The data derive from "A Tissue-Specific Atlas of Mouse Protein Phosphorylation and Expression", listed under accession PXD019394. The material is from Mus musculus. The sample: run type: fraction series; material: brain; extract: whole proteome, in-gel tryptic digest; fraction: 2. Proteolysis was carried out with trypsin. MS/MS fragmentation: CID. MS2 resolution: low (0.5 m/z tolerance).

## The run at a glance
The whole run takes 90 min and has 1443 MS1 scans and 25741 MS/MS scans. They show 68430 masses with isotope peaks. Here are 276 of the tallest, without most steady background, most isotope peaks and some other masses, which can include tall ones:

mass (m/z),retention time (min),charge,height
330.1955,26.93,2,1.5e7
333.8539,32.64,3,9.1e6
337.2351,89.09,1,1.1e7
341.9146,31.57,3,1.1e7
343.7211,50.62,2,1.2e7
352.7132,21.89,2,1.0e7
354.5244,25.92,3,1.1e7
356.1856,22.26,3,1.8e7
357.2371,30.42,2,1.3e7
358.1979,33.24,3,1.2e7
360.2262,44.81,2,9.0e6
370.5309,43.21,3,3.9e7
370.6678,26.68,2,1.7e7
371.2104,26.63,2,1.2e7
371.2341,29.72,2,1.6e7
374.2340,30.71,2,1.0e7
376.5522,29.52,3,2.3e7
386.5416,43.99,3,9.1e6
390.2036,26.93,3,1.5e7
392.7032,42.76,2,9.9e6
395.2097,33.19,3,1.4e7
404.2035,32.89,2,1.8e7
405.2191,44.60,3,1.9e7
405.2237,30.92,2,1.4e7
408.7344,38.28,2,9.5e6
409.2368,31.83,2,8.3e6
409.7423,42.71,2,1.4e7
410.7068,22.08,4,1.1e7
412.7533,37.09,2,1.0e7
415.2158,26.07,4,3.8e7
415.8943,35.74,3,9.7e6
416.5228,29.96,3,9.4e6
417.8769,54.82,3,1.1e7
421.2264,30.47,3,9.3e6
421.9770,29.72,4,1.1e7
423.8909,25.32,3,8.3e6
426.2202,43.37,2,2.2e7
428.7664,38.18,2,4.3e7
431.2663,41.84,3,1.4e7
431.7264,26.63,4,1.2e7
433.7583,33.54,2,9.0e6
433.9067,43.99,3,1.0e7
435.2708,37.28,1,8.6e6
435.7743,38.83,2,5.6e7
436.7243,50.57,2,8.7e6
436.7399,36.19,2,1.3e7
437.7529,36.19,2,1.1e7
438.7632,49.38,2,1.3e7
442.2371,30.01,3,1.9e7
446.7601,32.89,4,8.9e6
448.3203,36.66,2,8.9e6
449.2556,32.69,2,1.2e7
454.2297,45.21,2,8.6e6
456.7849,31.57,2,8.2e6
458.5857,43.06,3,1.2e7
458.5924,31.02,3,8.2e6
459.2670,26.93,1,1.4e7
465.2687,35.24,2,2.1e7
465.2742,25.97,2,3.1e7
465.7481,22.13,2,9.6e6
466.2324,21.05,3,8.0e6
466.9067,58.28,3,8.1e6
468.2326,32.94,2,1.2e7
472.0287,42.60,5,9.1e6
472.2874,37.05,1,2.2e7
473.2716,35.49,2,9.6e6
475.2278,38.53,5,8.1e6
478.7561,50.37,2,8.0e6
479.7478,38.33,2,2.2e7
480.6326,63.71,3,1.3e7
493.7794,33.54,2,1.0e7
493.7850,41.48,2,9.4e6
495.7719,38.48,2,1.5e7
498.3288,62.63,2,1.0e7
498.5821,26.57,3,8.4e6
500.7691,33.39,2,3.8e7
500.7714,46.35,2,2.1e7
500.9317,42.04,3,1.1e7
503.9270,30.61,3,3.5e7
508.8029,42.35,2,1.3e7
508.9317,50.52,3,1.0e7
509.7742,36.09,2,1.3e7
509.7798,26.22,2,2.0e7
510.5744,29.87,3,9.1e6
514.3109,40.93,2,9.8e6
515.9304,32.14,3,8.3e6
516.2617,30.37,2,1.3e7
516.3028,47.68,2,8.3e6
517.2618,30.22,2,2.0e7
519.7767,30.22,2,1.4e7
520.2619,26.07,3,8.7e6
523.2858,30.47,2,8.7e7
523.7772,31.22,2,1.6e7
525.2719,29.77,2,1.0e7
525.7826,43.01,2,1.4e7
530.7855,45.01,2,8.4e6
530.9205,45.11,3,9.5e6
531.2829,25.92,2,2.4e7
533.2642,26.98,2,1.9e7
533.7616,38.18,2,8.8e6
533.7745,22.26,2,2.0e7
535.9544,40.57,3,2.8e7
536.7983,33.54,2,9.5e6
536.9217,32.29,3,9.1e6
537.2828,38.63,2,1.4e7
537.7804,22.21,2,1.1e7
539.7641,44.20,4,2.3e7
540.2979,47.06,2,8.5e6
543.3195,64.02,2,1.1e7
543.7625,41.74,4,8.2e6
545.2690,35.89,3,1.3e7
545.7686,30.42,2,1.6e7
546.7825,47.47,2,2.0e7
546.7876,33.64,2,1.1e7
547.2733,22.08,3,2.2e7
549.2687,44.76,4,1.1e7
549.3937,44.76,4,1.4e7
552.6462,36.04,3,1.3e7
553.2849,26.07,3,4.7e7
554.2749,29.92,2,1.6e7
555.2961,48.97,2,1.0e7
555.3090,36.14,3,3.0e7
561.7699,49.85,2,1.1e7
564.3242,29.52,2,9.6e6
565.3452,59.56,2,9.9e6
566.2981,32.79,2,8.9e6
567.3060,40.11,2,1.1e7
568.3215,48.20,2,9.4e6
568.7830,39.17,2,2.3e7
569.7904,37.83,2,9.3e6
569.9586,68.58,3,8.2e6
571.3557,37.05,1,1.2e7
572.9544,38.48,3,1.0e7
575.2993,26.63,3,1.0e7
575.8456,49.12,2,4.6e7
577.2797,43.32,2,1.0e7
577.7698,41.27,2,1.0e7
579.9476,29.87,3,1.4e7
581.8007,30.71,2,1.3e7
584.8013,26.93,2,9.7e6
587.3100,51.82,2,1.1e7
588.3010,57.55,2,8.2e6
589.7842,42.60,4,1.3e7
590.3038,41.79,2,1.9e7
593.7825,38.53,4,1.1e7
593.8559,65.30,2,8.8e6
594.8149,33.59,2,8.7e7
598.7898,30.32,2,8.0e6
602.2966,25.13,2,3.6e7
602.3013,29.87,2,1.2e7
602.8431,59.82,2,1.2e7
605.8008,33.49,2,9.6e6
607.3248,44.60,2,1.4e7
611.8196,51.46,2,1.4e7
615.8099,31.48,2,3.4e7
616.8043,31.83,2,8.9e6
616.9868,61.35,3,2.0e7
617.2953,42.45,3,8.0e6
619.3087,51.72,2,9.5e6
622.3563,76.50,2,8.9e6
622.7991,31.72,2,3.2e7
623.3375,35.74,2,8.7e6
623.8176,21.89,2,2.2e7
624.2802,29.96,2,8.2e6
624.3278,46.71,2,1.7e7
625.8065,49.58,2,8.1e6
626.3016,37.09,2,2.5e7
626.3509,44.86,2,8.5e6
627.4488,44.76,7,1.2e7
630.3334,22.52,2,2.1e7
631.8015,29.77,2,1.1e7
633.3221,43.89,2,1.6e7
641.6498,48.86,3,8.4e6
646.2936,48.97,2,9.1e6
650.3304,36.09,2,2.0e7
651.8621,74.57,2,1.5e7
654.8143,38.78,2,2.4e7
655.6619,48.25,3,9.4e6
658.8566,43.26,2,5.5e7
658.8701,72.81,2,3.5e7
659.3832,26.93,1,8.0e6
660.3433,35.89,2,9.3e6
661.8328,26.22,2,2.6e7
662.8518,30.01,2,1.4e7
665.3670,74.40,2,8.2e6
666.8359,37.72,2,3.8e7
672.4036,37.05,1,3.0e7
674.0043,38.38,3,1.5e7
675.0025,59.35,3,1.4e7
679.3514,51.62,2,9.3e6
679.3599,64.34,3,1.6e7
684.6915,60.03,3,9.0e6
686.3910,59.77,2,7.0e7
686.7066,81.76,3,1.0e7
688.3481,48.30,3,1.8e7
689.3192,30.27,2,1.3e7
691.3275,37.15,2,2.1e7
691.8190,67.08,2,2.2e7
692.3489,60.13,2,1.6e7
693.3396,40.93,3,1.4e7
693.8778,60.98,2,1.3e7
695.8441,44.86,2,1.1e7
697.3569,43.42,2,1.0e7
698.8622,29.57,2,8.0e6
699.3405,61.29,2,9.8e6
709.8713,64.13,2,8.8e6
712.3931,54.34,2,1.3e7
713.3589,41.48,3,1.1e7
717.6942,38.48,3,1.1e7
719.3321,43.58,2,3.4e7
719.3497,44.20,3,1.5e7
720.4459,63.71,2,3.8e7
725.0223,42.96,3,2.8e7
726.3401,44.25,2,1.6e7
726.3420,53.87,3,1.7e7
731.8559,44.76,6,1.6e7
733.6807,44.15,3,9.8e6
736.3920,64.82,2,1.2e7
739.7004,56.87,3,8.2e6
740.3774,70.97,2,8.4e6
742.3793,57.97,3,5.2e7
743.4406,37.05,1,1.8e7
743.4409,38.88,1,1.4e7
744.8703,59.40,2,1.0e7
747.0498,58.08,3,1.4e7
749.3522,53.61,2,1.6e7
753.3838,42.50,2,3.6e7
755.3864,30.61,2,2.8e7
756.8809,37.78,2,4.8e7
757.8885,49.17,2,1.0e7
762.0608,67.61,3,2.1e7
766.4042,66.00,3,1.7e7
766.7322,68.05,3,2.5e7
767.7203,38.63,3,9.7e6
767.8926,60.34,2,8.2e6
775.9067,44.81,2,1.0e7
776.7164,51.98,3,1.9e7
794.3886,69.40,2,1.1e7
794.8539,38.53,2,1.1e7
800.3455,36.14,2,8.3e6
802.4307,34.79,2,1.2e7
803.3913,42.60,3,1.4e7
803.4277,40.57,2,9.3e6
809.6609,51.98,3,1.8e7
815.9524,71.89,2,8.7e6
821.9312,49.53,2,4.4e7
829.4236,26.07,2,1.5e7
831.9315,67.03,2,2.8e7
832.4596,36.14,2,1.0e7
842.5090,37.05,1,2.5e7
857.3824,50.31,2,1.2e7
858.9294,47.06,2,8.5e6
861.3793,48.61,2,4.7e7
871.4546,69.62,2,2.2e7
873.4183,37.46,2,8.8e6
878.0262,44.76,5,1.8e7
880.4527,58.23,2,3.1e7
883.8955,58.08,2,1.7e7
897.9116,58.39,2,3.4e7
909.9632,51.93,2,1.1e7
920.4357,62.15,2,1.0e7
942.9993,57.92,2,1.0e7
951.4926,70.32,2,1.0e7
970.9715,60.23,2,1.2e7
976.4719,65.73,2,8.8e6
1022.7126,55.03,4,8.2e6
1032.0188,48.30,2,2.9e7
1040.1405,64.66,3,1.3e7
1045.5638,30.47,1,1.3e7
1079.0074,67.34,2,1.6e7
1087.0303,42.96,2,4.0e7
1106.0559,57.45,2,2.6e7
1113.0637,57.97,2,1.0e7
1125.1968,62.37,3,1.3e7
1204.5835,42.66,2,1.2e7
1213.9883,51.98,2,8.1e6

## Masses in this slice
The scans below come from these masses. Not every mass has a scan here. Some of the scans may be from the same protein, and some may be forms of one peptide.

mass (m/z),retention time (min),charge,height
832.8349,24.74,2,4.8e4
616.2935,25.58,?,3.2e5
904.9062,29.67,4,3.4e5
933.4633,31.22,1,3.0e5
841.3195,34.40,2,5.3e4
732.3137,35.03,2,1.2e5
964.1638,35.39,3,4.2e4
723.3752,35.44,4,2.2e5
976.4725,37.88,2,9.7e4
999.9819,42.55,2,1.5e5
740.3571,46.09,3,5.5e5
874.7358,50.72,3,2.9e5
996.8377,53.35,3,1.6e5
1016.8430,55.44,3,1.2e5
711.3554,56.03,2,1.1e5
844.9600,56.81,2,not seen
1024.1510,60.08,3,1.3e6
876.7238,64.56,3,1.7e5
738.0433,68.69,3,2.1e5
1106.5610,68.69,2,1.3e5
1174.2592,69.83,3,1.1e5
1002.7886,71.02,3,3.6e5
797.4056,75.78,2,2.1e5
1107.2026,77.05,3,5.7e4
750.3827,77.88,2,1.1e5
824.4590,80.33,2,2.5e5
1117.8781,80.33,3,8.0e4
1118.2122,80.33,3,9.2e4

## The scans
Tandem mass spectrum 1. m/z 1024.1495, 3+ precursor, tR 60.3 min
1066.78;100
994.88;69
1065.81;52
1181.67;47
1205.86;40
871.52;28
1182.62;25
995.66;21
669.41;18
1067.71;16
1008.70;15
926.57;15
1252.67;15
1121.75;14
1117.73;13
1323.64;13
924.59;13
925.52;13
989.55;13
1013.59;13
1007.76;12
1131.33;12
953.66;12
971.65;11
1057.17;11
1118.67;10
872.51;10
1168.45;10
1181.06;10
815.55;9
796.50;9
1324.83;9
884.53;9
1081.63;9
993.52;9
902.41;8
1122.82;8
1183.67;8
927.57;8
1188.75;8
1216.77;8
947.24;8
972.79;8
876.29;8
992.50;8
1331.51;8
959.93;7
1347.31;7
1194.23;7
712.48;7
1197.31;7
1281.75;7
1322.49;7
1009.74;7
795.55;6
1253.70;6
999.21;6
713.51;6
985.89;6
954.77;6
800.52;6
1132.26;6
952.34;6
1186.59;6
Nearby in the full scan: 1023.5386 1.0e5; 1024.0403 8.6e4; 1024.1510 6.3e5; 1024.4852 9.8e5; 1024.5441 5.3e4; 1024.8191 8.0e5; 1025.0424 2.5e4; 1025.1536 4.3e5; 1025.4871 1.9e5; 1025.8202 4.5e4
Best candidate: no peptide assigned

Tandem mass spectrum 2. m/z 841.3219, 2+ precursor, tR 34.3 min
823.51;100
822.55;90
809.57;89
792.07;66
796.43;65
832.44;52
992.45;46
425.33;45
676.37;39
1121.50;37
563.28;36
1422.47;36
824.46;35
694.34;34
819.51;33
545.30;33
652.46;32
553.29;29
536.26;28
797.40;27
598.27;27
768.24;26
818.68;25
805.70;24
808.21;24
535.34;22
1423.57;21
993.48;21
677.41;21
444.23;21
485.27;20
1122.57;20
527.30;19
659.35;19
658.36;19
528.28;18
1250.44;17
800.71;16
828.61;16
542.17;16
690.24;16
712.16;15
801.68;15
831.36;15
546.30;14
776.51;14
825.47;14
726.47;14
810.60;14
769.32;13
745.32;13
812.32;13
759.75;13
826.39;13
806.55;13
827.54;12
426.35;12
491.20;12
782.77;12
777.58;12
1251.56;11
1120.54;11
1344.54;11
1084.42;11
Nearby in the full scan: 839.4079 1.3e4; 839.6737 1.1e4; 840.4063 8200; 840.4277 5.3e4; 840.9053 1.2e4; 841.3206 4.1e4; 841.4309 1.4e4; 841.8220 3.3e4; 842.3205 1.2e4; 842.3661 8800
Best candidate: VC(+57.02)GDEEC(+57.02)SM(+15.99)LM(+15.99)YR (99%)
Protein: Transport and Golgi organization protein 1 homolog (Mia3, Q8BI84)
Ion assignments: 485.27 [y3+] | 598.27 [y4+] | 690.24 [b6+] | 745.32 [y5+] | 792.07 [y12++] | 992.45 [y7+] | 993.48 [y7+ isotope] | 1084.42 [b9+] | 1121.50 [y8+] | 1122.57 [y8+ isotope] | 1250.44 [y9+] | 1251.56 [y9+ isotope] | 1344.54 [b11+] | 1422.47 [y11+] | 1423.57 [y11+ isotope]

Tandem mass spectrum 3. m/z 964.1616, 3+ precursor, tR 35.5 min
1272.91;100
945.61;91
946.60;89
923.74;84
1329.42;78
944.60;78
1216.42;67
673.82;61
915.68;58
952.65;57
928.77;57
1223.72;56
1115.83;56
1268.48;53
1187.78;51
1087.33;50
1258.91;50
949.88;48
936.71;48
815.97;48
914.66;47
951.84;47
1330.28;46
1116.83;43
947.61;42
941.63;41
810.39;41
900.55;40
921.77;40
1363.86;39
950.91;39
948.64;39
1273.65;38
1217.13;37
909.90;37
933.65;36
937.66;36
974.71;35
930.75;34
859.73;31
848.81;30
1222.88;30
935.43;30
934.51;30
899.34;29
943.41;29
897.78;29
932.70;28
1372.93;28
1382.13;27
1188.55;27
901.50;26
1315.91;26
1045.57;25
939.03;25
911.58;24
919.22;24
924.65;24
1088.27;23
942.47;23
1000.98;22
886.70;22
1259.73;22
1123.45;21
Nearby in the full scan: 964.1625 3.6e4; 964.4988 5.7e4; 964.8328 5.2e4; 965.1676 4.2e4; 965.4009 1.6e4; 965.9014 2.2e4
Best candidate: AQRPSQVHGLRDETAAQTPGSGEAVLSK (90%)
Protein: Transport and Golgi organization protein 1 homolog (Mia3, Q8BI84)
Ion assignments: 848.81 [b25+++] | 859.73 [b16++] | 923.74 [b17++] | 943.41 [b9-H2O+] | 944.60 [y10+] | 1045.57 [y11+] | 1123.45 [b22++] | 1187.78 [b23++] | 1268.48 [y25++] | 1272.91 [b25++] | 1315.91 [y14+] | 1329.42 [b26++] | 1372.93 [b27++]

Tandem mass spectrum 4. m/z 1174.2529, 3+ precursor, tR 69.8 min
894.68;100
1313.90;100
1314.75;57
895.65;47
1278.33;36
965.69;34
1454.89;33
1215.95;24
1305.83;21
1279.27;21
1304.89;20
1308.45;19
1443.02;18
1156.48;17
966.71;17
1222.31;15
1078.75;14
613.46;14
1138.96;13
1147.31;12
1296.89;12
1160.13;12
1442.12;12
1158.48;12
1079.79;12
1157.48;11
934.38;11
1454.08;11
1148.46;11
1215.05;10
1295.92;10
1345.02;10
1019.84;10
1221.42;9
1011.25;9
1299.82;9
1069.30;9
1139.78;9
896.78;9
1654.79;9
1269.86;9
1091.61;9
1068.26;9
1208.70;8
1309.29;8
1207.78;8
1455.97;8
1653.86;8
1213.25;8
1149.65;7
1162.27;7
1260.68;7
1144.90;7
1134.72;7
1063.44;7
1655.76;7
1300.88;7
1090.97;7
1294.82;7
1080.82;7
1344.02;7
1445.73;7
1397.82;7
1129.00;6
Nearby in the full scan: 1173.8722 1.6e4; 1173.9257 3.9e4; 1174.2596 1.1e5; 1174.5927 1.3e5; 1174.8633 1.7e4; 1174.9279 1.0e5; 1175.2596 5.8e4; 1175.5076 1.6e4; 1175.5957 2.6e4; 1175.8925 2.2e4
Best candidate: YEC(+57.02)ANPVAWPHSQ(+0.98)LPSSLSTSELAPALPAVAQK (60%) or YEC(+57.02)AN(+0.98)PVAWPHSQLPSSLSTSELAPALPAVAQK (10%)
Protein: Multiple PDZ domain protein (Mpdz, Q8VBX6), if the peptide is right
Ion assignments for the first candidate: 613.46 [y6+] | 894.68 [y9+] | 895.65 [y9+ isotope] | 934.38 [y19++] | 965.69 [y10+] | 966.71 [y10+ isotope] | 1011.25 [b18-H2O++] | 1078.75 [y11+] | 1079.79 [y11+ isotope] | 1091.61 [b9+] | 1207.78 [y12+] | 1213.25 [b22-H2O++] | 1215.95 [y24++] | 1222.31 [b22++] | 1269.86 [b23-H2O++] | 1278.33 [b23++] | 1294.82 [y13+] | 1299.82 [y25-H2O++] | 1313.90 [b24++] | 1445.73 [b27-H2O++] | 1454.89 [b27++] | 1654.79 [b14+] | 1655.76 [b14+ isotope]

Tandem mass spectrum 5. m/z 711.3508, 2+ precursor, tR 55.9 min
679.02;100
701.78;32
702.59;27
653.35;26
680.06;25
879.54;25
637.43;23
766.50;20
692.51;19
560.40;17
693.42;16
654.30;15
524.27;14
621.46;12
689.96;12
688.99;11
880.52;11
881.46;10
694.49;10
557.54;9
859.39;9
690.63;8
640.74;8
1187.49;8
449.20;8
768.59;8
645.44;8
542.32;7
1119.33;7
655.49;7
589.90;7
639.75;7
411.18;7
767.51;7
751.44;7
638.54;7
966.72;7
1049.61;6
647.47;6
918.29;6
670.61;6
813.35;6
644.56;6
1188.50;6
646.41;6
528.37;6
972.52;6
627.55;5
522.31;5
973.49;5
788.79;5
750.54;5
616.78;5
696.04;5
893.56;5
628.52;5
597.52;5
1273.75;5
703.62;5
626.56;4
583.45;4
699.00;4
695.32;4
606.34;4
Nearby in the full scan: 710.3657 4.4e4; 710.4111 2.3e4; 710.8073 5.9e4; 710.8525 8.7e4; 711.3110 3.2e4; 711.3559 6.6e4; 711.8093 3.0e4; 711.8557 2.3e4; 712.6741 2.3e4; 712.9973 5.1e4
Best candidate: ELEGLLEDM(+15.99)SIR via the M+1 peak (99%)
Protein: Transport and Golgi organization protein 1 homolog (Mia3, Q8BI84)
Ion assignments: 411.18 [b4-H2O+] | 522.31 [y4+] | 524.27 [b5-H2O+] | 542.32 [b5+] | 589.90 [y10++] | 637.43 [y5+] | 638.54 [y5+ isotope] | 701.78 [prec-H2O++] | 766.50 [y6+ or b7-H2O+] | 879.54 [y7+] | 880.52 [y7+ isotope] | 1049.61 [y9+] | 1273.75 [y11-H2O+]

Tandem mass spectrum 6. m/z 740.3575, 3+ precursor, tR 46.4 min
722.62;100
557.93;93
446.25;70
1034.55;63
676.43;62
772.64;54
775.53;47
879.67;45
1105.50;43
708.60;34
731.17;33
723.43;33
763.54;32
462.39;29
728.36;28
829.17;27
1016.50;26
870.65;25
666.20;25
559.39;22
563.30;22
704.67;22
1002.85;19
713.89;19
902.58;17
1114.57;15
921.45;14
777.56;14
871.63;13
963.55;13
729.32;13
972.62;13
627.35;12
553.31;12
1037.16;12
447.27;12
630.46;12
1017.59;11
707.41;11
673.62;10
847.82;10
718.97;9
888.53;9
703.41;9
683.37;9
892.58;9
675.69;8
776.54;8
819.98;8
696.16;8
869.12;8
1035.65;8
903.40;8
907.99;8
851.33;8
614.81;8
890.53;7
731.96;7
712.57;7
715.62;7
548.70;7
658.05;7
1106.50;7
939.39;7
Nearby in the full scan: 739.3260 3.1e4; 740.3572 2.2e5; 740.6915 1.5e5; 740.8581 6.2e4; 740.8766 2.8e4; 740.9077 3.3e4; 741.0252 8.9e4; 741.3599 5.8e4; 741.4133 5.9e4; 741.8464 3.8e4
Best candidate: TNDVKDSETDPELVITGEEK (99%)
Protein: Transport and Golgi organization protein 1 homolog (Mia3, Q8BI84)
Ion assignments: 462.39 [y4+] | 553.31 [b10++] | 557.93 [y10++] | 563.30 [y5+] | 666.20 [y12++ or b12++] | 676.43 [y6+] | 713.89 [b13-H2O++] | 763.54 [b14-H2O++] | 772.64 [b14++] | 775.53 [y7+] | 776.54 [y7+ isotope] | 819.98 [b15-H2O++] | 829.17 [b15++] | 879.67 [b16++] | 888.53 [y8+] | 907.99 [b17++] | 963.55 [b18-H2O++] | 972.62 [b18++] | 1002.85 [y18++] | 1017.59 [y9+] | 1037.16 [b19++] | 1105.50 [b10+] | 1106.50 [b10+ isotope] | 1114.57 [y10+]

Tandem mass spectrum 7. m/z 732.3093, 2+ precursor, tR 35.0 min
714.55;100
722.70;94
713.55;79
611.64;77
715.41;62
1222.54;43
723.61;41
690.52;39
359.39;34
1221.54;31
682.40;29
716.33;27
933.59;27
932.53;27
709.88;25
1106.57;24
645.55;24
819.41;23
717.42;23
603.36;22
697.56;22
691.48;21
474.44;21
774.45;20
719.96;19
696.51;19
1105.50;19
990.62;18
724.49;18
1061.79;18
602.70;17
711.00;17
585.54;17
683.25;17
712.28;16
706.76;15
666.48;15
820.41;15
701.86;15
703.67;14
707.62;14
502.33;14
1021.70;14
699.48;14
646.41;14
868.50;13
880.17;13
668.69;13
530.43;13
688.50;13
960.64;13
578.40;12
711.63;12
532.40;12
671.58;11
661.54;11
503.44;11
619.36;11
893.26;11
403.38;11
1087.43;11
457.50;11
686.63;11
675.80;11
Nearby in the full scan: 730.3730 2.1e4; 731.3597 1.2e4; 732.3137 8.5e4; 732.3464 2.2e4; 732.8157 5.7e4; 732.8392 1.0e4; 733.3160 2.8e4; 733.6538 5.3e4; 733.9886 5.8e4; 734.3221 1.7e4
Best candidate: LEC(+57.02)ELESEDPDK (90%)
Protein: Transport and Golgi organization protein 1 homolog (Mia3, Q8BI84)
Ion assignments: 359.39 [y3+] | 403.38 [b3+] | 474.44 [y4+] | 532.40 [b4+] | 603.36 [y5+] | 611.64 [y10++] | 645.55 [b5+] | 690.52 [y6+] | 691.48 [y6+ isotope] | 774.45 [b6+] | 819.41 [y7+] | 820.41 [y7+ isotope] | 932.53 [y8+] | 990.62 [b8+] | 1087.43 [b9-H2O+] | 1105.50 [b9+] | 1221.54 [y10+]

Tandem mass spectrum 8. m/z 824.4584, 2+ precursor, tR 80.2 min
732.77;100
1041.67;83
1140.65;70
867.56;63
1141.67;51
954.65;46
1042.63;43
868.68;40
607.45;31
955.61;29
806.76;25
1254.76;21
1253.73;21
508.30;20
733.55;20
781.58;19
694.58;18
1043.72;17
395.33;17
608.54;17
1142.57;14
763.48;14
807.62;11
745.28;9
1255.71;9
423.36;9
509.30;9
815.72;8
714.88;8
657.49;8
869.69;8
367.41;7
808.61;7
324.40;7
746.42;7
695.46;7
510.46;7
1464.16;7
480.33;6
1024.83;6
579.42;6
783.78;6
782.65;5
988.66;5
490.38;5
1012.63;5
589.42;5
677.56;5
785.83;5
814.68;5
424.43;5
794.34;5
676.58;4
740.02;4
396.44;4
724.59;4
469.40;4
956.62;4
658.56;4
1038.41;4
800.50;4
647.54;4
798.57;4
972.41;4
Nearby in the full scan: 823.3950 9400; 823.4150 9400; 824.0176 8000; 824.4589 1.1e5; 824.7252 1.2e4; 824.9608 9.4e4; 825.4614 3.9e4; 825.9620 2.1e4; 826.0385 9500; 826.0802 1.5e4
Best candidate: PSPIIVSSPLSTFFR (99%)
Protein: Teneurin-3 (Tenm3, Q9WTS6)
Ion assignments: 367.41 [a4+] | 395.33 [b4+] | 396.44 [b4+ isotope] | 469.40 [y3+] | 480.33 [a5+] | 490.38 [b5-H2O+] | 508.30 [b5+] | 509.30 [b5+ isotope] | 579.42 [a6+] | 589.42 [b6-H2O+] | 607.45 [b6+] | 608.54 [b6+ isotope] | 657.49 [y5+] | 658.56 [y5+ isotope] | 676.58 [b7-H2O+] | 694.58 [b7+] | 695.46 [b7+ isotope] | 732.77 [y13++] | 763.48 [b8-H2O+] | 781.58 [b8+] | 782.65 [b8+ isotope] | 815.72 [prec-H2O++] | 867.56 [y7+] | 868.68 [y7+ isotope] | 954.65 [y8+] | 955.61 [y8+ isotope] | 1041.67 [y9+] | 1042.63 [y9+ isotope] | 1140.65 [y10+] | 1141.67 [y10+ isotope] | 1253.73 [y11+]

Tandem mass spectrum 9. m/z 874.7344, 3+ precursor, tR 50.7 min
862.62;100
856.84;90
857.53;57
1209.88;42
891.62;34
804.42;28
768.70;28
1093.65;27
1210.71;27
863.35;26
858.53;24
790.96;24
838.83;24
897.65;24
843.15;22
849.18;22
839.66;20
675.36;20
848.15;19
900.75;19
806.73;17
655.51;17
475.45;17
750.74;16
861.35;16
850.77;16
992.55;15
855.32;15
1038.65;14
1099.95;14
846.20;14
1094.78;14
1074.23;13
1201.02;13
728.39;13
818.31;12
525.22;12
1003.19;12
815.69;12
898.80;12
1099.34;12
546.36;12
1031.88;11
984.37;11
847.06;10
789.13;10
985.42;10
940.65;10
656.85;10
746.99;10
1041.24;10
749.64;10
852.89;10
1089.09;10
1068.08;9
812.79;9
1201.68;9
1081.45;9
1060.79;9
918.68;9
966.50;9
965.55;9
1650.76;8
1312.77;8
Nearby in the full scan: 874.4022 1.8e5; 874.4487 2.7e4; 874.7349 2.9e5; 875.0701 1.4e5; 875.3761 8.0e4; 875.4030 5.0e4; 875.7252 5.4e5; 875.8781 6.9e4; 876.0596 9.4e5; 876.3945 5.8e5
Best candidate: QPANMILETGQESETTSEEAGDVGK via the M+1 peak (90%) or QPANMILETGQ(+0.98)ESETTSEEAGDVGK (10%)
Protein: Transport and Golgi organization protein 1 homolog (Mia3, Q8BI84)
Ion assignments for the first candidate: 475.45 [y5+] | 546.36 [y6+] | 655.51 [b6+ or y13++] | 675.36 [y7+] | 768.70 [b7+] | 804.42 [y8+] | 806.73 [b15-H2O++] | 812.79 [y16++] | 815.69 [b15++] | 856.84 [b16-H2O++] | 862.62 [y17++] | 891.62 [y9+] | 897.65 [b8+] | 898.80 [b8+ isotope] | 900.75 [b17-H2O++] | 918.68 [y18-H2O++] | 984.37 [y19++] | 992.55 [y10+] | 1038.65 [b19++ or b10-NH3+] | 1074.23 [b20++] | 1093.65 [y11+] | 1094.78 [y11+ isotope] | 1209.88 [b23++] | 1312.77 [b12+]

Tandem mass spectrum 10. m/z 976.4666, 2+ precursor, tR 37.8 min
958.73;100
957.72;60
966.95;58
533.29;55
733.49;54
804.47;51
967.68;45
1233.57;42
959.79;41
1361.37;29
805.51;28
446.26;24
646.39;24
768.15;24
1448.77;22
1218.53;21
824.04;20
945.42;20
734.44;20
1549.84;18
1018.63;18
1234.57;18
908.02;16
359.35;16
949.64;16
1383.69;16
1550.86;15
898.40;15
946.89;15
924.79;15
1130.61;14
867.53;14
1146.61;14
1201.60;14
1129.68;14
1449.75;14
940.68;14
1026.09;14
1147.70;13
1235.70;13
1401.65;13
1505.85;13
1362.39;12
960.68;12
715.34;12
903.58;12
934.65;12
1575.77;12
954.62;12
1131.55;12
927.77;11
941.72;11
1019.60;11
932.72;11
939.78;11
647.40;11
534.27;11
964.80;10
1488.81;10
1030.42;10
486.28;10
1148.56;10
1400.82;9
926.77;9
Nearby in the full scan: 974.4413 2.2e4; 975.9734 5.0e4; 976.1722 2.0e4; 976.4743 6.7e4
Best candidate: QSSVTSQSQDVASLSSPSR via the M+1 peak (55%) or Q(+0.98)SSVTSQSQDVASLSSPSR (25%) or QSSVTSQ(+0.98)SQDVASLSSPSR (5%)
Protein: Calcium-transporting ATPase (Atp2b2, S4R1C4)
Ion assignments for the first candidate: 359.35 [y3+] | 446.26 [y4+] | 486.28 [b5-NH3+] | 533.29 [y5+] | 534.27 [y5+ isotope] | 646.39 [y6+] | 647.40 [y6+ isotope] | 715.34 [y7-H2O+] | 733.49 [y7+] | 734.44 [y7+ isotope] | 804.47 [y8+] | 903.58 [y9+] | 966.95 [prec-H2O++] | 1018.63 [y10+] | 1019.60 [y10+ isotope] | 1030.42 [b10-H2O+] | 1129.68 [b11-H2O+ or y11-NH3+] | 1130.61 [b11-NH3+] | 1131.55 [b11-NH3+ isotope] | 1146.61 [y11+] | 1201.60 [b12-NH3+] | 1218.53 [b12+] | 1233.57 [y12+] | 1234.57 [y12+ isotope] | 1400.82 [b14-H2O+] | 1401.65 [b14-NH3+] | 1448.77 [y14+] | 1449.75 [y14+ isotope] | 1488.81 [b15-NH3+] | 1505.85 [b15+] | 1549.84 [y15+] | 1550.86 [y15+ isotope] | 1575.77 [b16-NH3+]

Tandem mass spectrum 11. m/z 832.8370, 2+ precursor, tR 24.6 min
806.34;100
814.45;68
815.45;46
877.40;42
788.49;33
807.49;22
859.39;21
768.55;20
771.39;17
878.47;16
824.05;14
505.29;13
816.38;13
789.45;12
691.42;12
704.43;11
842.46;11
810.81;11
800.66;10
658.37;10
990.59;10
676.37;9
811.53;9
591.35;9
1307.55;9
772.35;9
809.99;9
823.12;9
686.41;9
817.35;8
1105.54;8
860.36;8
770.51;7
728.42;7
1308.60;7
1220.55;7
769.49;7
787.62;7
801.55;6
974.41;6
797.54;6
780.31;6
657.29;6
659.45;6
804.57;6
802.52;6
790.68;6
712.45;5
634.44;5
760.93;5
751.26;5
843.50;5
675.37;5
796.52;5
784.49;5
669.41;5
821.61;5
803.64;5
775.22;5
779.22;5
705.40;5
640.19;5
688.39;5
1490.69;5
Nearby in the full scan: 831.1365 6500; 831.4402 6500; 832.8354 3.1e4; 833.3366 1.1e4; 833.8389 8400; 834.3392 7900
Best candidate: GGNESDDLAN(+0.98)GETGGDR (99%)
Protein: Transport and Golgi organization protein 1 homolog (Mia3, Q8BI84)
Ion assignments: 505.29 [y5+] | 634.44 [y6+] | 657.29 [b7-H2O+] | 658.37 [b7-NH3+] | 675.37 [b7+] | 691.42 [y7+] | 771.39 [b8-NH3+] | 772.35 [b8-NH3+ isotope] | 788.49 [b8+] | 789.45 [b8+ isotope] | 804.57 [y16++] | 806.34 [y8+] | 807.49 [y8+ isotope] | 824.05 [prec-H2O++] | 842.46 [b9-NH3+] | 843.50 [b9-NH3+ isotope] | 859.39 [b9+] | 877.40 [y9+] | 878.47 [y9+ isotope] | 974.41 [b10+] | 990.59 [y10+] | 1105.54 [y11+] | 1220.55 [y12+] | 1307.55 [y13+] | 1308.60 [y13+ isotope] | 1490.69 [b16+]

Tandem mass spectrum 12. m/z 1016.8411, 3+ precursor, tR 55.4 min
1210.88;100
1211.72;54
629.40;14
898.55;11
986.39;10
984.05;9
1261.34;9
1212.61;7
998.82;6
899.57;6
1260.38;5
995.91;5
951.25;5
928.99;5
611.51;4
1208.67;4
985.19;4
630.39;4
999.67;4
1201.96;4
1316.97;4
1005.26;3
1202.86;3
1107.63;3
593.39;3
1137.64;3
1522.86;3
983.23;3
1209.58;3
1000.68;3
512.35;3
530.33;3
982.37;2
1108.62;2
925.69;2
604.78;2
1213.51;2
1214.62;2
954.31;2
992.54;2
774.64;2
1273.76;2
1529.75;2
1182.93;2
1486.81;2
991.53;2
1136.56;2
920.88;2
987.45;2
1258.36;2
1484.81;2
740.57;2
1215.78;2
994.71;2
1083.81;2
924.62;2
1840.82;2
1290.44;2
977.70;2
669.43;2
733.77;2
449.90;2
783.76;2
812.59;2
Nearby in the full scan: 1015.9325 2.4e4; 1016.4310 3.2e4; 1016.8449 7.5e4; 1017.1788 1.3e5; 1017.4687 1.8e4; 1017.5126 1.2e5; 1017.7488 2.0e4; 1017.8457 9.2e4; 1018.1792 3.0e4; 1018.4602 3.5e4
Best candidate: TSEVLVPSN(+0.98)GTANNVVQEPVNPPADISGNK (45%) or TSEVLVPSNGTANN(+0.98)VVQEPVNPPADISGNK (20%) or TSEVLVPSNGTAN(+0.98)NVVQEPVNPPADISGNK (15%)
Protein: Protein PRRC2C (Prrc2c, Q3TLH4)
Ion assignments for the first candidate: 512.35 [b5-H2O+] | 530.33 [b5+] | 611.51 [b6-H2O+] | 629.40 [b6+] | 630.39 [b6+ isotope] | 898.55 [y9+] | 899.57 [y9+ isotope] | 982.37 [y19++] | 1210.88 [y24++] | 1260.38 [y25++] | 1316.97 [y26++] | 1484.81 [b15+] | 1840.82 [b18+]

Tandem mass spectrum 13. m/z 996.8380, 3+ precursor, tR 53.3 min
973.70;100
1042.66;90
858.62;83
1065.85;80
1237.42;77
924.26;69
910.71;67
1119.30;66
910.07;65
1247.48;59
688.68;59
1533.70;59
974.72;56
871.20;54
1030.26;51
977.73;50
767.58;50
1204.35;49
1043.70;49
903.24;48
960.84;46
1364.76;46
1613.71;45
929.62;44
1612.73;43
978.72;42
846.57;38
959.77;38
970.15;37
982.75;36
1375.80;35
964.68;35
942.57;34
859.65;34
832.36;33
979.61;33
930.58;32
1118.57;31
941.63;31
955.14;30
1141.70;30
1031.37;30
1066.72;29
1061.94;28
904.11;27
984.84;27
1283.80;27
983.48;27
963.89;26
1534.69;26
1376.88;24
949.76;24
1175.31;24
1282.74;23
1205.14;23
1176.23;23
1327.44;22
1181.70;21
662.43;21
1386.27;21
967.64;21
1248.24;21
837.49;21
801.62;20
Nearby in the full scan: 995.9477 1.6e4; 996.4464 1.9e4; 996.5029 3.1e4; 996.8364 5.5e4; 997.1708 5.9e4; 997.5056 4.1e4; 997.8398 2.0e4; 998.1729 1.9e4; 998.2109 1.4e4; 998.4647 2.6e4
Best candidate: IFYASGLDSHYQ(+0.98)TEPHVLAGTANPTVAK (65%) or IFYASGLDSHYQTEPHVLAGTANPTVAK via the M+1 peak (20%)
Protein: Teneurin-3 (Tenm3, Q9WTS6)
Ion assignments for the first candidate: 688.68 [y14++] | 801.62 [y8+] | 832.36 [y24+++] | 858.62 [y9+] | 859.65 [y9+ isotope] | 929.62 [y10+] | 930.58 [y10+ isotope] | 949.76 [y18++] | 1042.66 [y11+] | 1043.70 [y11+ isotope] | 1061.94 [y20++] | 1119.30 [y21++] | 1141.70 [y12+] | 1204.35 [y23++] | 1364.76 [y26++] | 1375.80 [y14+] | 1376.88 [y14+ isotope] | 1386.27 [b26++]

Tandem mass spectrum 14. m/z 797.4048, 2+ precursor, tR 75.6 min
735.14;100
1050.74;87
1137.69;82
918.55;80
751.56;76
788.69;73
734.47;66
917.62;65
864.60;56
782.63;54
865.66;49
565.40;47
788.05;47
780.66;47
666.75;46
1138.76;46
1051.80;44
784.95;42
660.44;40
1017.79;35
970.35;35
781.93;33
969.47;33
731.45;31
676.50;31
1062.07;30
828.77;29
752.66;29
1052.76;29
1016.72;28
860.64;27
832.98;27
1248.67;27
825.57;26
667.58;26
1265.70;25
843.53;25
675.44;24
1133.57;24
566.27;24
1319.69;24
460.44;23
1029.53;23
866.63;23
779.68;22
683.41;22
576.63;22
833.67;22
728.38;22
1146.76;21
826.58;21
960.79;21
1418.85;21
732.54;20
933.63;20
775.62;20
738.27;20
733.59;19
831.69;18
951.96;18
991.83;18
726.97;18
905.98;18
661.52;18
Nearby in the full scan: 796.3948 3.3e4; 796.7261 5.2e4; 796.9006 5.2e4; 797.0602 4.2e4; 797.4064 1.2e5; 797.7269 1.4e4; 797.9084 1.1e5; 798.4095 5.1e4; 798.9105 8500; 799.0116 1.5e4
Best candidate: AGAEQSWLWFATVK (99%)
Protein: Teneurin-3 (Tenm3, Q9WTS6)
Ion assignments: 565.40 [y5+] | 566.27 [y5+ isotope] | 751.56 [y6+] | 752.66 [y6+ isotope] | 788.69 [prec-H2O++] | 843.53 [b8+] | 864.60 [y7+] | 1029.53 [b9+] | 1050.74 [y8+] | 1051.80 [y8+ isotope] | 1137.69 [y9+] | 1138.76 [y9+ isotope] | 1265.70 [y10+]

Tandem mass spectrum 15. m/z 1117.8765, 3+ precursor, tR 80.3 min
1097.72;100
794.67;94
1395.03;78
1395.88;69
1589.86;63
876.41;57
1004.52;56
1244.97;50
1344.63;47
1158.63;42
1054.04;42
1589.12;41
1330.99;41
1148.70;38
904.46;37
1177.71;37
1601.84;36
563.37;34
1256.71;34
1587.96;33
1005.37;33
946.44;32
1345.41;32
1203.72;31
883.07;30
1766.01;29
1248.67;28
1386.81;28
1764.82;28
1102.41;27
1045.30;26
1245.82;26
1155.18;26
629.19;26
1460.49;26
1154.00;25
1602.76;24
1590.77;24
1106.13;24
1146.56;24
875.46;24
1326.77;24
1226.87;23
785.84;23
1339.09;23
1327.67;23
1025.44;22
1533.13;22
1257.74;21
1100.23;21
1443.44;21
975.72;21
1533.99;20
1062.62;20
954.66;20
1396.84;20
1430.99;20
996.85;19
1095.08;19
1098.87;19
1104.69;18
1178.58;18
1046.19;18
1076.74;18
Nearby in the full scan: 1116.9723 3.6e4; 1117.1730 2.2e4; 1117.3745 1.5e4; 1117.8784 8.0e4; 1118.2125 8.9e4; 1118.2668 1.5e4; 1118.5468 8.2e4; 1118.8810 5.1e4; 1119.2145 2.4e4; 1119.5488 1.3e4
Best candidate: VQGYDGYYVLSVEQYPELADSANNIQFLR (99%)
Protein: Teneurin-3 (Tenm3, Q9WTS6)
Ion assignments: 563.37 [y4+ or b5+] | 794.67 [y14++] | 876.41 [y15++] | 883.07 [b15++] | 904.46 [y7+] | 946.44 [b8+] | 975.72 [y8+] | 1004.52 [y17++] | 1054.04 [y18++] | 1062.62 [y9+] | 1097.72 [y19++] | 1154.00 [y20++] | 1158.63 [b10+] | 1177.71 [y10+] | 1178.58 [y10+ isotope] | 1203.72 [y21++] | 1248.67 [y11+] | 1326.77 [b12-H2O+] | 1339.09 [b24++] | 1344.63 [b12+] | 1395.03 [b25++ or y24++] | 1533.13 [b27++] | 1587.96 [y14+] | 1589.12 [b28++] | 1601.84 [b14+] | 1602.76 [b14+ isotope] | 1764.82 [b15+] | 1766.01 [b15+ isotope]

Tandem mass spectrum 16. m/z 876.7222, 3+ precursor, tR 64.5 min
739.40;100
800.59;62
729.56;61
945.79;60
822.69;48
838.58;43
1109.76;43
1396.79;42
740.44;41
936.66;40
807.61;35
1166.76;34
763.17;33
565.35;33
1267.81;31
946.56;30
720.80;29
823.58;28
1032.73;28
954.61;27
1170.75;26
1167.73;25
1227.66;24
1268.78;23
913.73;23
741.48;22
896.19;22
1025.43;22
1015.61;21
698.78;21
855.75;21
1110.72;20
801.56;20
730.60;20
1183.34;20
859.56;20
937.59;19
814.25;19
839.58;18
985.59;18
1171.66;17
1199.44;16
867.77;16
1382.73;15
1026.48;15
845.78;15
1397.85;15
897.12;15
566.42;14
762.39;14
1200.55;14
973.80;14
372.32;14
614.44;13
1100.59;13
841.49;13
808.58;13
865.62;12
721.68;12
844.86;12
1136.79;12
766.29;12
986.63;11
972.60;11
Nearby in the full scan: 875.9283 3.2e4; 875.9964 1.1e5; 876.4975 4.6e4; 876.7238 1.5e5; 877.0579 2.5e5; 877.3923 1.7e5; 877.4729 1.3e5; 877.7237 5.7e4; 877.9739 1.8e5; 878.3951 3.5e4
Best candidate: YTEEELHIPADETDFVC(+71.04)FEGGR (40%)
Protein: Transport and Golgi organization protein 1 homolog (Mia3, Q8BI84), if the peptide is right
Ion assignments: 565.35 [y5+] | 566.42 [y5+ isotope] | 739.40 [y6+] | 740.44 [y6+ isotope] | 807.61 [y14++] | 822.69 [b14++ or y21+++] | 838.58 [y7+] | 839.58 [y7+ isotope] | 896.19 [b15++] | 936.66 [b16-H2O++] | 945.79 [b16++] | 985.59 [y8+] | 986.63 [y8+ isotope] | 1015.61 [b8+] | 1032.73 [b17++] | 1100.59 [y9+] | 1170.75 [b19++] | 1199.44 [b20++] | 1227.66 [b21++]

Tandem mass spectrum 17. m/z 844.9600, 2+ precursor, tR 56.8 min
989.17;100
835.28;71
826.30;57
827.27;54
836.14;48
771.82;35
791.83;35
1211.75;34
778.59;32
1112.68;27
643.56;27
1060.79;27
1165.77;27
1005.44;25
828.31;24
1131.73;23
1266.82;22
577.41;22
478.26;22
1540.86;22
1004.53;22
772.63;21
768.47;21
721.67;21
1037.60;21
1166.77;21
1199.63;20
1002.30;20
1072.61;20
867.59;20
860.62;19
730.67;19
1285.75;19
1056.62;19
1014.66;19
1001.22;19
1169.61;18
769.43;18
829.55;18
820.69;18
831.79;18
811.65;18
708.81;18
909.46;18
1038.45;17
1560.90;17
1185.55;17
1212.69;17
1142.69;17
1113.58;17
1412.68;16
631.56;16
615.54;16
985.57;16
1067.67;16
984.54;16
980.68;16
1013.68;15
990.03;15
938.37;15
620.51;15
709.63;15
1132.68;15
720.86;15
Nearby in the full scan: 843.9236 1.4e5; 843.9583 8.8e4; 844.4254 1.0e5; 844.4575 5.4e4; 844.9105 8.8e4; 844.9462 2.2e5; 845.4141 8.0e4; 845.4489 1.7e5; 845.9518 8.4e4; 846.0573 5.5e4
Best candidate: YGSLTGQLHVIELEK via the M+2 peak (80%)
Protein: Multiple PDZ domain protein (Mpdz, Q8VBX6), if the peptide is right
Ion assignments: 631.56 [y5+] | 730.67 [y6+] | 820.69 [b8+] | 835.28 [prec-H2O++] | 867.59 [y7+] | 980.68 [y8+] | 1056.62 [b10+] | 1165.77 [y10+] | 1166.77 [y10+ isotope] | 1169.61 [b11+] | 1266.82 [y11+] | 1540.86 [b14+]

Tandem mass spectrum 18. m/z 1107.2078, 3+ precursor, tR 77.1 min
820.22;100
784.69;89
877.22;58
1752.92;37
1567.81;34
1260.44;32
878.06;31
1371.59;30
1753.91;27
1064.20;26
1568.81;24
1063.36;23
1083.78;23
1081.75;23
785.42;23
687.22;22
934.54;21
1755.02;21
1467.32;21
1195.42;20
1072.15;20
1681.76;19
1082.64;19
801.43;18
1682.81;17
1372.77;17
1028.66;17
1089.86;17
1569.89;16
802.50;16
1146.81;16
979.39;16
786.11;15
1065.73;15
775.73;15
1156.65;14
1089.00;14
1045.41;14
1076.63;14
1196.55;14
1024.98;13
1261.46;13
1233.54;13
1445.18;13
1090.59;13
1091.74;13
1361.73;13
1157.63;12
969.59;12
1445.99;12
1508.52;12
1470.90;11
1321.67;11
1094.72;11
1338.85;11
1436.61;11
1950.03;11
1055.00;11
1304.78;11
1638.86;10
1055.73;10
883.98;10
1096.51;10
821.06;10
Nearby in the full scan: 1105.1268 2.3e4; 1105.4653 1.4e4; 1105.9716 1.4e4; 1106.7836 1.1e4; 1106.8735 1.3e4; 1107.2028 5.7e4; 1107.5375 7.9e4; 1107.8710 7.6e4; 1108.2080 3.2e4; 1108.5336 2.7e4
Best candidate: (+42.01)-VFRNVGRPPEEEDAEAAREPGPSELLC(+57.02)PR (50%)
Protein: Suppressor of cytokine signaling 7 (Socs7, Q8VHQ2), if the peptide is right
Ion assignments: 784.69 [b13++ or y21+++] | 820.22 [b14++] | 877.22 [y16++] | 934.54 [y17++] | 1028.66 [y9+] | 1065.73 [b9+] | 1146.81 [b20++] | 1445.18 [b26++] | 1567.81 [b13+] | 1568.81 [b13+ isotope] | 1638.86 [b14+] | 1681.76 [y15+] | 1682.81 [y15+ isotope] | 1752.92 [y16+] | 1753.91 [y16+ isotope]

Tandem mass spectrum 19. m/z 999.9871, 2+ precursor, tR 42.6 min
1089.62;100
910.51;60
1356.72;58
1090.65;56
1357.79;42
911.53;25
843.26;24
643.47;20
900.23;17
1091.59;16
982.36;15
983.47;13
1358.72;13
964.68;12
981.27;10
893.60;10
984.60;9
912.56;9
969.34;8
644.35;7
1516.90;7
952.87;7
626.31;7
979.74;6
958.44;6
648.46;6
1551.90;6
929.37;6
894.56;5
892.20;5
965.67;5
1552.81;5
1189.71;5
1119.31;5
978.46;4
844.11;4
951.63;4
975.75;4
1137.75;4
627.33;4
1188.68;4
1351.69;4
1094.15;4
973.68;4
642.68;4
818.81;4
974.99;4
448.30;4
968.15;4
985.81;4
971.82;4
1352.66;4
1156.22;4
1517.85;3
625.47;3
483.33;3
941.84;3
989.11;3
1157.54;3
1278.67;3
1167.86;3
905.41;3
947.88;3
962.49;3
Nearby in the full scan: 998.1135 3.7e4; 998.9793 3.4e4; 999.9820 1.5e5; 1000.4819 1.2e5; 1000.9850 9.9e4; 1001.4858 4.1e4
Best candidate: AENPAC(+57.02)PAVPSSAVTVSGER (90%)
Protein: Multiple PDZ domain protein (Mpdz, Q8VBX6)
Ion assignments: 448.30 [y4+] | 483.33 [b5+] | 625.47 [b6-H2O+] | 626.31 [b6-NH3+] | 643.47 [b6+] | 644.35 [b6+ isotope] | 648.46 [y6+] | 843.26 [y17++] | 893.60 [b9-NH3+] | 894.56 [b9-NH3+ isotope] | 900.23 [y18++] | 905.41 [y9+] | 910.51 [b9+] | 911.53 [b9+ isotope] | 964.68 [y19++] | 1089.62 [y11+] | 1090.65 [y11+ isotope] | 1188.68 [y12+] | 1351.69 [b14+] | 1352.66 [b14+ isotope] | 1356.72 [y14+] | 1357.79 [y14+ isotope] | 1516.90 [y15+] | 1517.85 [y15+ isotope] | 1551.90 [b16+] | 1552.81 [b16+ isotope]

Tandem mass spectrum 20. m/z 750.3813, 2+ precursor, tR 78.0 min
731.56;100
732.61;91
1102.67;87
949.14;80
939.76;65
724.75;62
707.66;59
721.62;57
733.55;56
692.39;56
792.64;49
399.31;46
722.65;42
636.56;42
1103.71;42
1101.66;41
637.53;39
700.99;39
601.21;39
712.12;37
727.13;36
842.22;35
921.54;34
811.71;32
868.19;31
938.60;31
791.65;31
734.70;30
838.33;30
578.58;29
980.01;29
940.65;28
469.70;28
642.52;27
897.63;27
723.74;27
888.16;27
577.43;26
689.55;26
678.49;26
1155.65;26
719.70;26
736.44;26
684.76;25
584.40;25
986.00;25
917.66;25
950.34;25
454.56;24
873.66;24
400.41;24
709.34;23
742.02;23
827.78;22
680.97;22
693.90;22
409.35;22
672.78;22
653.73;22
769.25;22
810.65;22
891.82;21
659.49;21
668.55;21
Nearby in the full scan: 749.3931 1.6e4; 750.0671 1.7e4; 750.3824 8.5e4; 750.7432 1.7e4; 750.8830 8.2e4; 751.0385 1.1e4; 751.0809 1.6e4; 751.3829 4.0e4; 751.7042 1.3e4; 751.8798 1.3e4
Best candidate: N(+0.98)GLIYFVDGTMIR (55%)
Protein: Teneurin-3 (Tenm3, Q9WTS6), if the peptide is right
Ion assignments: 399.31 [b4+] | 577.43 [y5+] | 692.39 [y6+] | 709.34 [b6+] | 791.65 [y7+] | 938.60 [y8+] | 1101.66 [y9+]

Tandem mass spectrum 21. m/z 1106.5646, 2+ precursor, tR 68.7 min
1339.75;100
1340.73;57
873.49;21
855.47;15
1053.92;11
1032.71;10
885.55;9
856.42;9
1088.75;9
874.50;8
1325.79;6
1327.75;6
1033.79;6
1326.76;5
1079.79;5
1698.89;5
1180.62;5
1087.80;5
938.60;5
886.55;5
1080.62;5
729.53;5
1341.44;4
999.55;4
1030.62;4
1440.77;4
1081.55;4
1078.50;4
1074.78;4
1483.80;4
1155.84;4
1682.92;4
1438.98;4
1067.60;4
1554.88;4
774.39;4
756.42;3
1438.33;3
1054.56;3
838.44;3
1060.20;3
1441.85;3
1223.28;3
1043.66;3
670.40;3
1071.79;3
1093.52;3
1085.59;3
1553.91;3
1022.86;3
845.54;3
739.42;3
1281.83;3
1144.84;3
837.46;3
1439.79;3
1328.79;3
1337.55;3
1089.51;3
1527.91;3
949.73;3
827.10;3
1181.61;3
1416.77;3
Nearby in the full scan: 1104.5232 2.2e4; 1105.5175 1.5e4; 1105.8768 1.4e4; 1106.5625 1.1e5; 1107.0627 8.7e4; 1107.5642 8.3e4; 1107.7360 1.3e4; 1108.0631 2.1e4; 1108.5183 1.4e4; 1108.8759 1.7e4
Best candidate: SQQWEDVPPIFGVQQQVAR (90%)
Protein: Teneurin-3 (Tenm3, Q9WTS6)
Ion assignments: 729.53 [y6+] | 756.42 [b6-H2O+] | 774.39 [b6+] | 845.54 [a7+] | 855.47 [b7-H2O+] | 873.49 [b7+] | 874.50 [b7+ isotope] | 885.55 [y8+] | 886.55 [y8+ isotope] | 1032.71 [y9+] | 1033.79 [y9+ isotope] | 1067.60 [b9+] | 1180.62 [b10+] | 1181.61 [b10+ isotope] | 1327.75 [b11+] | 1328.79 [b11+ isotope] | 1339.75 [y12+] | 1340.73 [y12+ isotope] | 1438.98 [y13+] | 1439.79 [y13+ isotope] | 1483.80 [b13+] | 1553.91 [y14+] | 1554.88 [y14+ isotope] | 1682.92 [y15+]

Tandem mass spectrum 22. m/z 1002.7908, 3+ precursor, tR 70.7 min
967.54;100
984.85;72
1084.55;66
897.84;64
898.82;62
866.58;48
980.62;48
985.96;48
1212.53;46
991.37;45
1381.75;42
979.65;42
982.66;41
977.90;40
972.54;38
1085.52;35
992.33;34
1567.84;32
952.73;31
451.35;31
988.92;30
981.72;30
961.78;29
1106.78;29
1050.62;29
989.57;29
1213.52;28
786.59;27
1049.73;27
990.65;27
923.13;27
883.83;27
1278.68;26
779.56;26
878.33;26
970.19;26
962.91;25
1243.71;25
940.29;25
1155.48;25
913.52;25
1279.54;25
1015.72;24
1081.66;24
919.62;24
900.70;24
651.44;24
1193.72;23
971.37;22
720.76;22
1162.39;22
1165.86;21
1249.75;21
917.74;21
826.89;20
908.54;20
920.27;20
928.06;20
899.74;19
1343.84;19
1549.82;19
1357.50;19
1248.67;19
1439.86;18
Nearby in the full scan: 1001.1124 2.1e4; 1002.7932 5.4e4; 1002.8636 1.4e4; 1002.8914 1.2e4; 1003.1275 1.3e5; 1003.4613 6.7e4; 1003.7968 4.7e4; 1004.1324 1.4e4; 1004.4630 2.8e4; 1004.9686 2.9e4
Best candidate: YLTDQSSLASDAESVNLQSMSQEAFER (99%)
Protein: Multiple PDZ domain protein (Mpdz, Q8VBX6)
Ion assignments: 451.35 [y3+] | 651.44 [y5+] | 779.56 [y6+] | 866.58 [y7+] | 878.33 [y15++] | 897.84 [b17++] | 908.54 [b8+] | 913.52 [y16++] | 979.65 [b9+] | 1084.55 [y9+] | 1085.52 [y9+ isotope] | 1106.78 [y20++] | 1193.72 [y22++] | 1212.53 [y10+] | 1213.52 [y10+ isotope] | 1248.67 [y23-H2O++] | 1278.68 [b24++] | 1381.75 [b13+] | 1439.86 [y12+] | 1549.82 [b15-H2O+] | 1567.84 [b15+]

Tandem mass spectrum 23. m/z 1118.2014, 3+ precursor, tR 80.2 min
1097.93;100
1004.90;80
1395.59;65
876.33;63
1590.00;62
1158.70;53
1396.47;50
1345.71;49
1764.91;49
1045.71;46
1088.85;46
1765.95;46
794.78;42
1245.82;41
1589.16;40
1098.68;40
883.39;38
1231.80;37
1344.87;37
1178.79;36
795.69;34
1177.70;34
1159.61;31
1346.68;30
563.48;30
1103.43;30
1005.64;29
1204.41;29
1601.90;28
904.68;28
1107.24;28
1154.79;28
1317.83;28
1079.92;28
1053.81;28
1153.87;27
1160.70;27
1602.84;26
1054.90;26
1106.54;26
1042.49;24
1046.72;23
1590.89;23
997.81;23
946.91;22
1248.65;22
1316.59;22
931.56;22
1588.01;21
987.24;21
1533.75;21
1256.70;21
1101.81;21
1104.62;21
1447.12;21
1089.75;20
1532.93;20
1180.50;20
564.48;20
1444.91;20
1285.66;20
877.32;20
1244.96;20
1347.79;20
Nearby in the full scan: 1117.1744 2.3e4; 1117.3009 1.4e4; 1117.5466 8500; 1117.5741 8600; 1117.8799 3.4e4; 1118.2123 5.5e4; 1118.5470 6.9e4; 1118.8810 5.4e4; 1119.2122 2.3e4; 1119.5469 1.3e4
Best candidate: VQGYDGYYVLSVEQ(+0.98)YPELADSANNIQFLR (35%) or VQGYDGYYVLSVEQYPELADSAN(+0.98)NIQFLR (15%) or VQGYDGYYVLSVEQYPELADSANN(+0.98)IQFLR (10%)
Protein: Teneurin-3 (Tenm3, Q9WTS6), if the peptide is right
Ion assignments for the first candidate: 563.48 [y4+ or b5+] | 794.78 [y14++] | 876.33 [y15++] | 883.39 [b15++] | 904.68 [y7+] | 1045.71 [b9+] | 1046.72 [b9+ isotope] | 1079.92 [b19-H2O++] | 1088.85 [b19++] | 1154.79 [y20++] | 1158.70 [b10+] | 1159.61 [b10+ isotope] | 1177.70 [y10+] | 1204.41 [y21++] | 1245.82 [b11+] | 1248.65 [y11+] | 1285.66 [y22++] | 1344.87 [b12+] | 1395.59 [b25++ or y24++] | 1588.01 [y14+] | 1590.00 [b28++]

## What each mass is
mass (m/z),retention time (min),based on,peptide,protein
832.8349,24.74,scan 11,GGNESDDLAN(+0.98)GETGGDR,Mia3
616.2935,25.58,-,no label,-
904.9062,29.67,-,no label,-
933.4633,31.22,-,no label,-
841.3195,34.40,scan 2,VC(+57.02)GDEEC(+57.02)SM(+15.99)LM(+15.99)YR,Mia3
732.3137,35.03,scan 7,LEC(+57.02)ELESEDPDK,Mia3
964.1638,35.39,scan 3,AQRPSQVHGLRDETAAQTPGSGEAVLSK,Mia3
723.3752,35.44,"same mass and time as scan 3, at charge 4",AQRPSQVHGLRDETAAQTPGSGEAVLSK,Mia3
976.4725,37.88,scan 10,QSSVTSQSQDVASLSSPSR via the M+1 peak (modification uncertain),Atp2b2
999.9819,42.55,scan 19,AENPAC(+57.02)PAVPSSAVTVSGER,Mpdz
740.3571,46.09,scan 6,TNDVKDSETDPELVITGEEK,Mia3
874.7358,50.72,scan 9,QPANMILETGQESETTSEEAGDVGK via the M+1 peak,Mia3
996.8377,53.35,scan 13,IFYASGLDSHYQ(+0.98)TEPHVLAGTANPTVAK (uncertain),Tenm3
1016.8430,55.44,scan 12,TSEVLVPSN(+0.98)GTANNVVQEPVNPPADISGNK (site uncertain),Prrc2c
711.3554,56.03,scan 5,ELEGLLEDM(+15.99)SIR via the M+1 peak,Mia3
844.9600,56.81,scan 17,YGSLTGQLHVIELEK via the M+2 peak (uncertain),"Mpdz, if the peptide is right"
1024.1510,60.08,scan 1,no label,-
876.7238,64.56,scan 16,YTEEELHIPADETDFVC(+71.04)FEGGR (only a guess),"Mia3, if the peptide is right"
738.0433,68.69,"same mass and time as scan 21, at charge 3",SQQWEDVPPIFGVQQQVAR,Tenm3
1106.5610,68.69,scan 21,SQQWEDVPPIFGVQQQVAR,Tenm3
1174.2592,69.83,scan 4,YEC(+57.02)ANPVAWPHSQ(+0.98)LPSSLSTSELAPALPAVAQK (uncertain),"Mpdz, if the peptide is right"
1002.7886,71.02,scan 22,YLTDQSSLASDAESVNLQSMSQEAFER,Mpdz
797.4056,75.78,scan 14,AGAEQSWLWFATVK,Tenm3
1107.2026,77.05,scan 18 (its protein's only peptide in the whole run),(+42.01)-VFRNVGRPPEEEDAEAAREPGPSELLC(+57.02)PR (uncertain),"Socs7, if the peptide is right (rests on one peptide)"
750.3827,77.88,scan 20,N(+0.98)GLIYFVDGTMIR (uncertain),"Tenm3, if the peptide is right"
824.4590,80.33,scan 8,PSPIIVSSPLSTFFR,Tenm3
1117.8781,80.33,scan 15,VQGYDGYYVLSVEQYPELADSANNIQFLR,Tenm3
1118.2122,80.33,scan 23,VQGYDGYYVLSVEQ(+0.98)YPELADSANNIQFLR (only a guess),"Tenm3, if the peptide is right"

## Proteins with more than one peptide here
- Scans 2, 3, 5, 6, 7, 9 and 11: 7 peptides of Transport and Golgi organization protein 1 homolog (Mia3, Q8BI84). These scans cover residues 37-49, 435-454, 756-780, 800-827, 928-939 and 1442-1470 of its 1930 residues. Scan 16 may belong here too.
- Scans 8, 13, 14, 15 and 21: 5 peptides of Teneurin-3 (Tenm3, Q9WTS6). These scans cover residues 971-985, 1722-1749, 2457-2475, 2496-2509 and 2680-2708 of its 2715 residues. Scans 20 and 23 may belong here too.
- Scans 19 and 22: 2 peptides of Multiple PDZ domain protein (Mpdz, Q8VBX6). These scans cover residues 969-995 and 1550-1569 of its 2055 residues. Scans 4 and 17 may belong here too.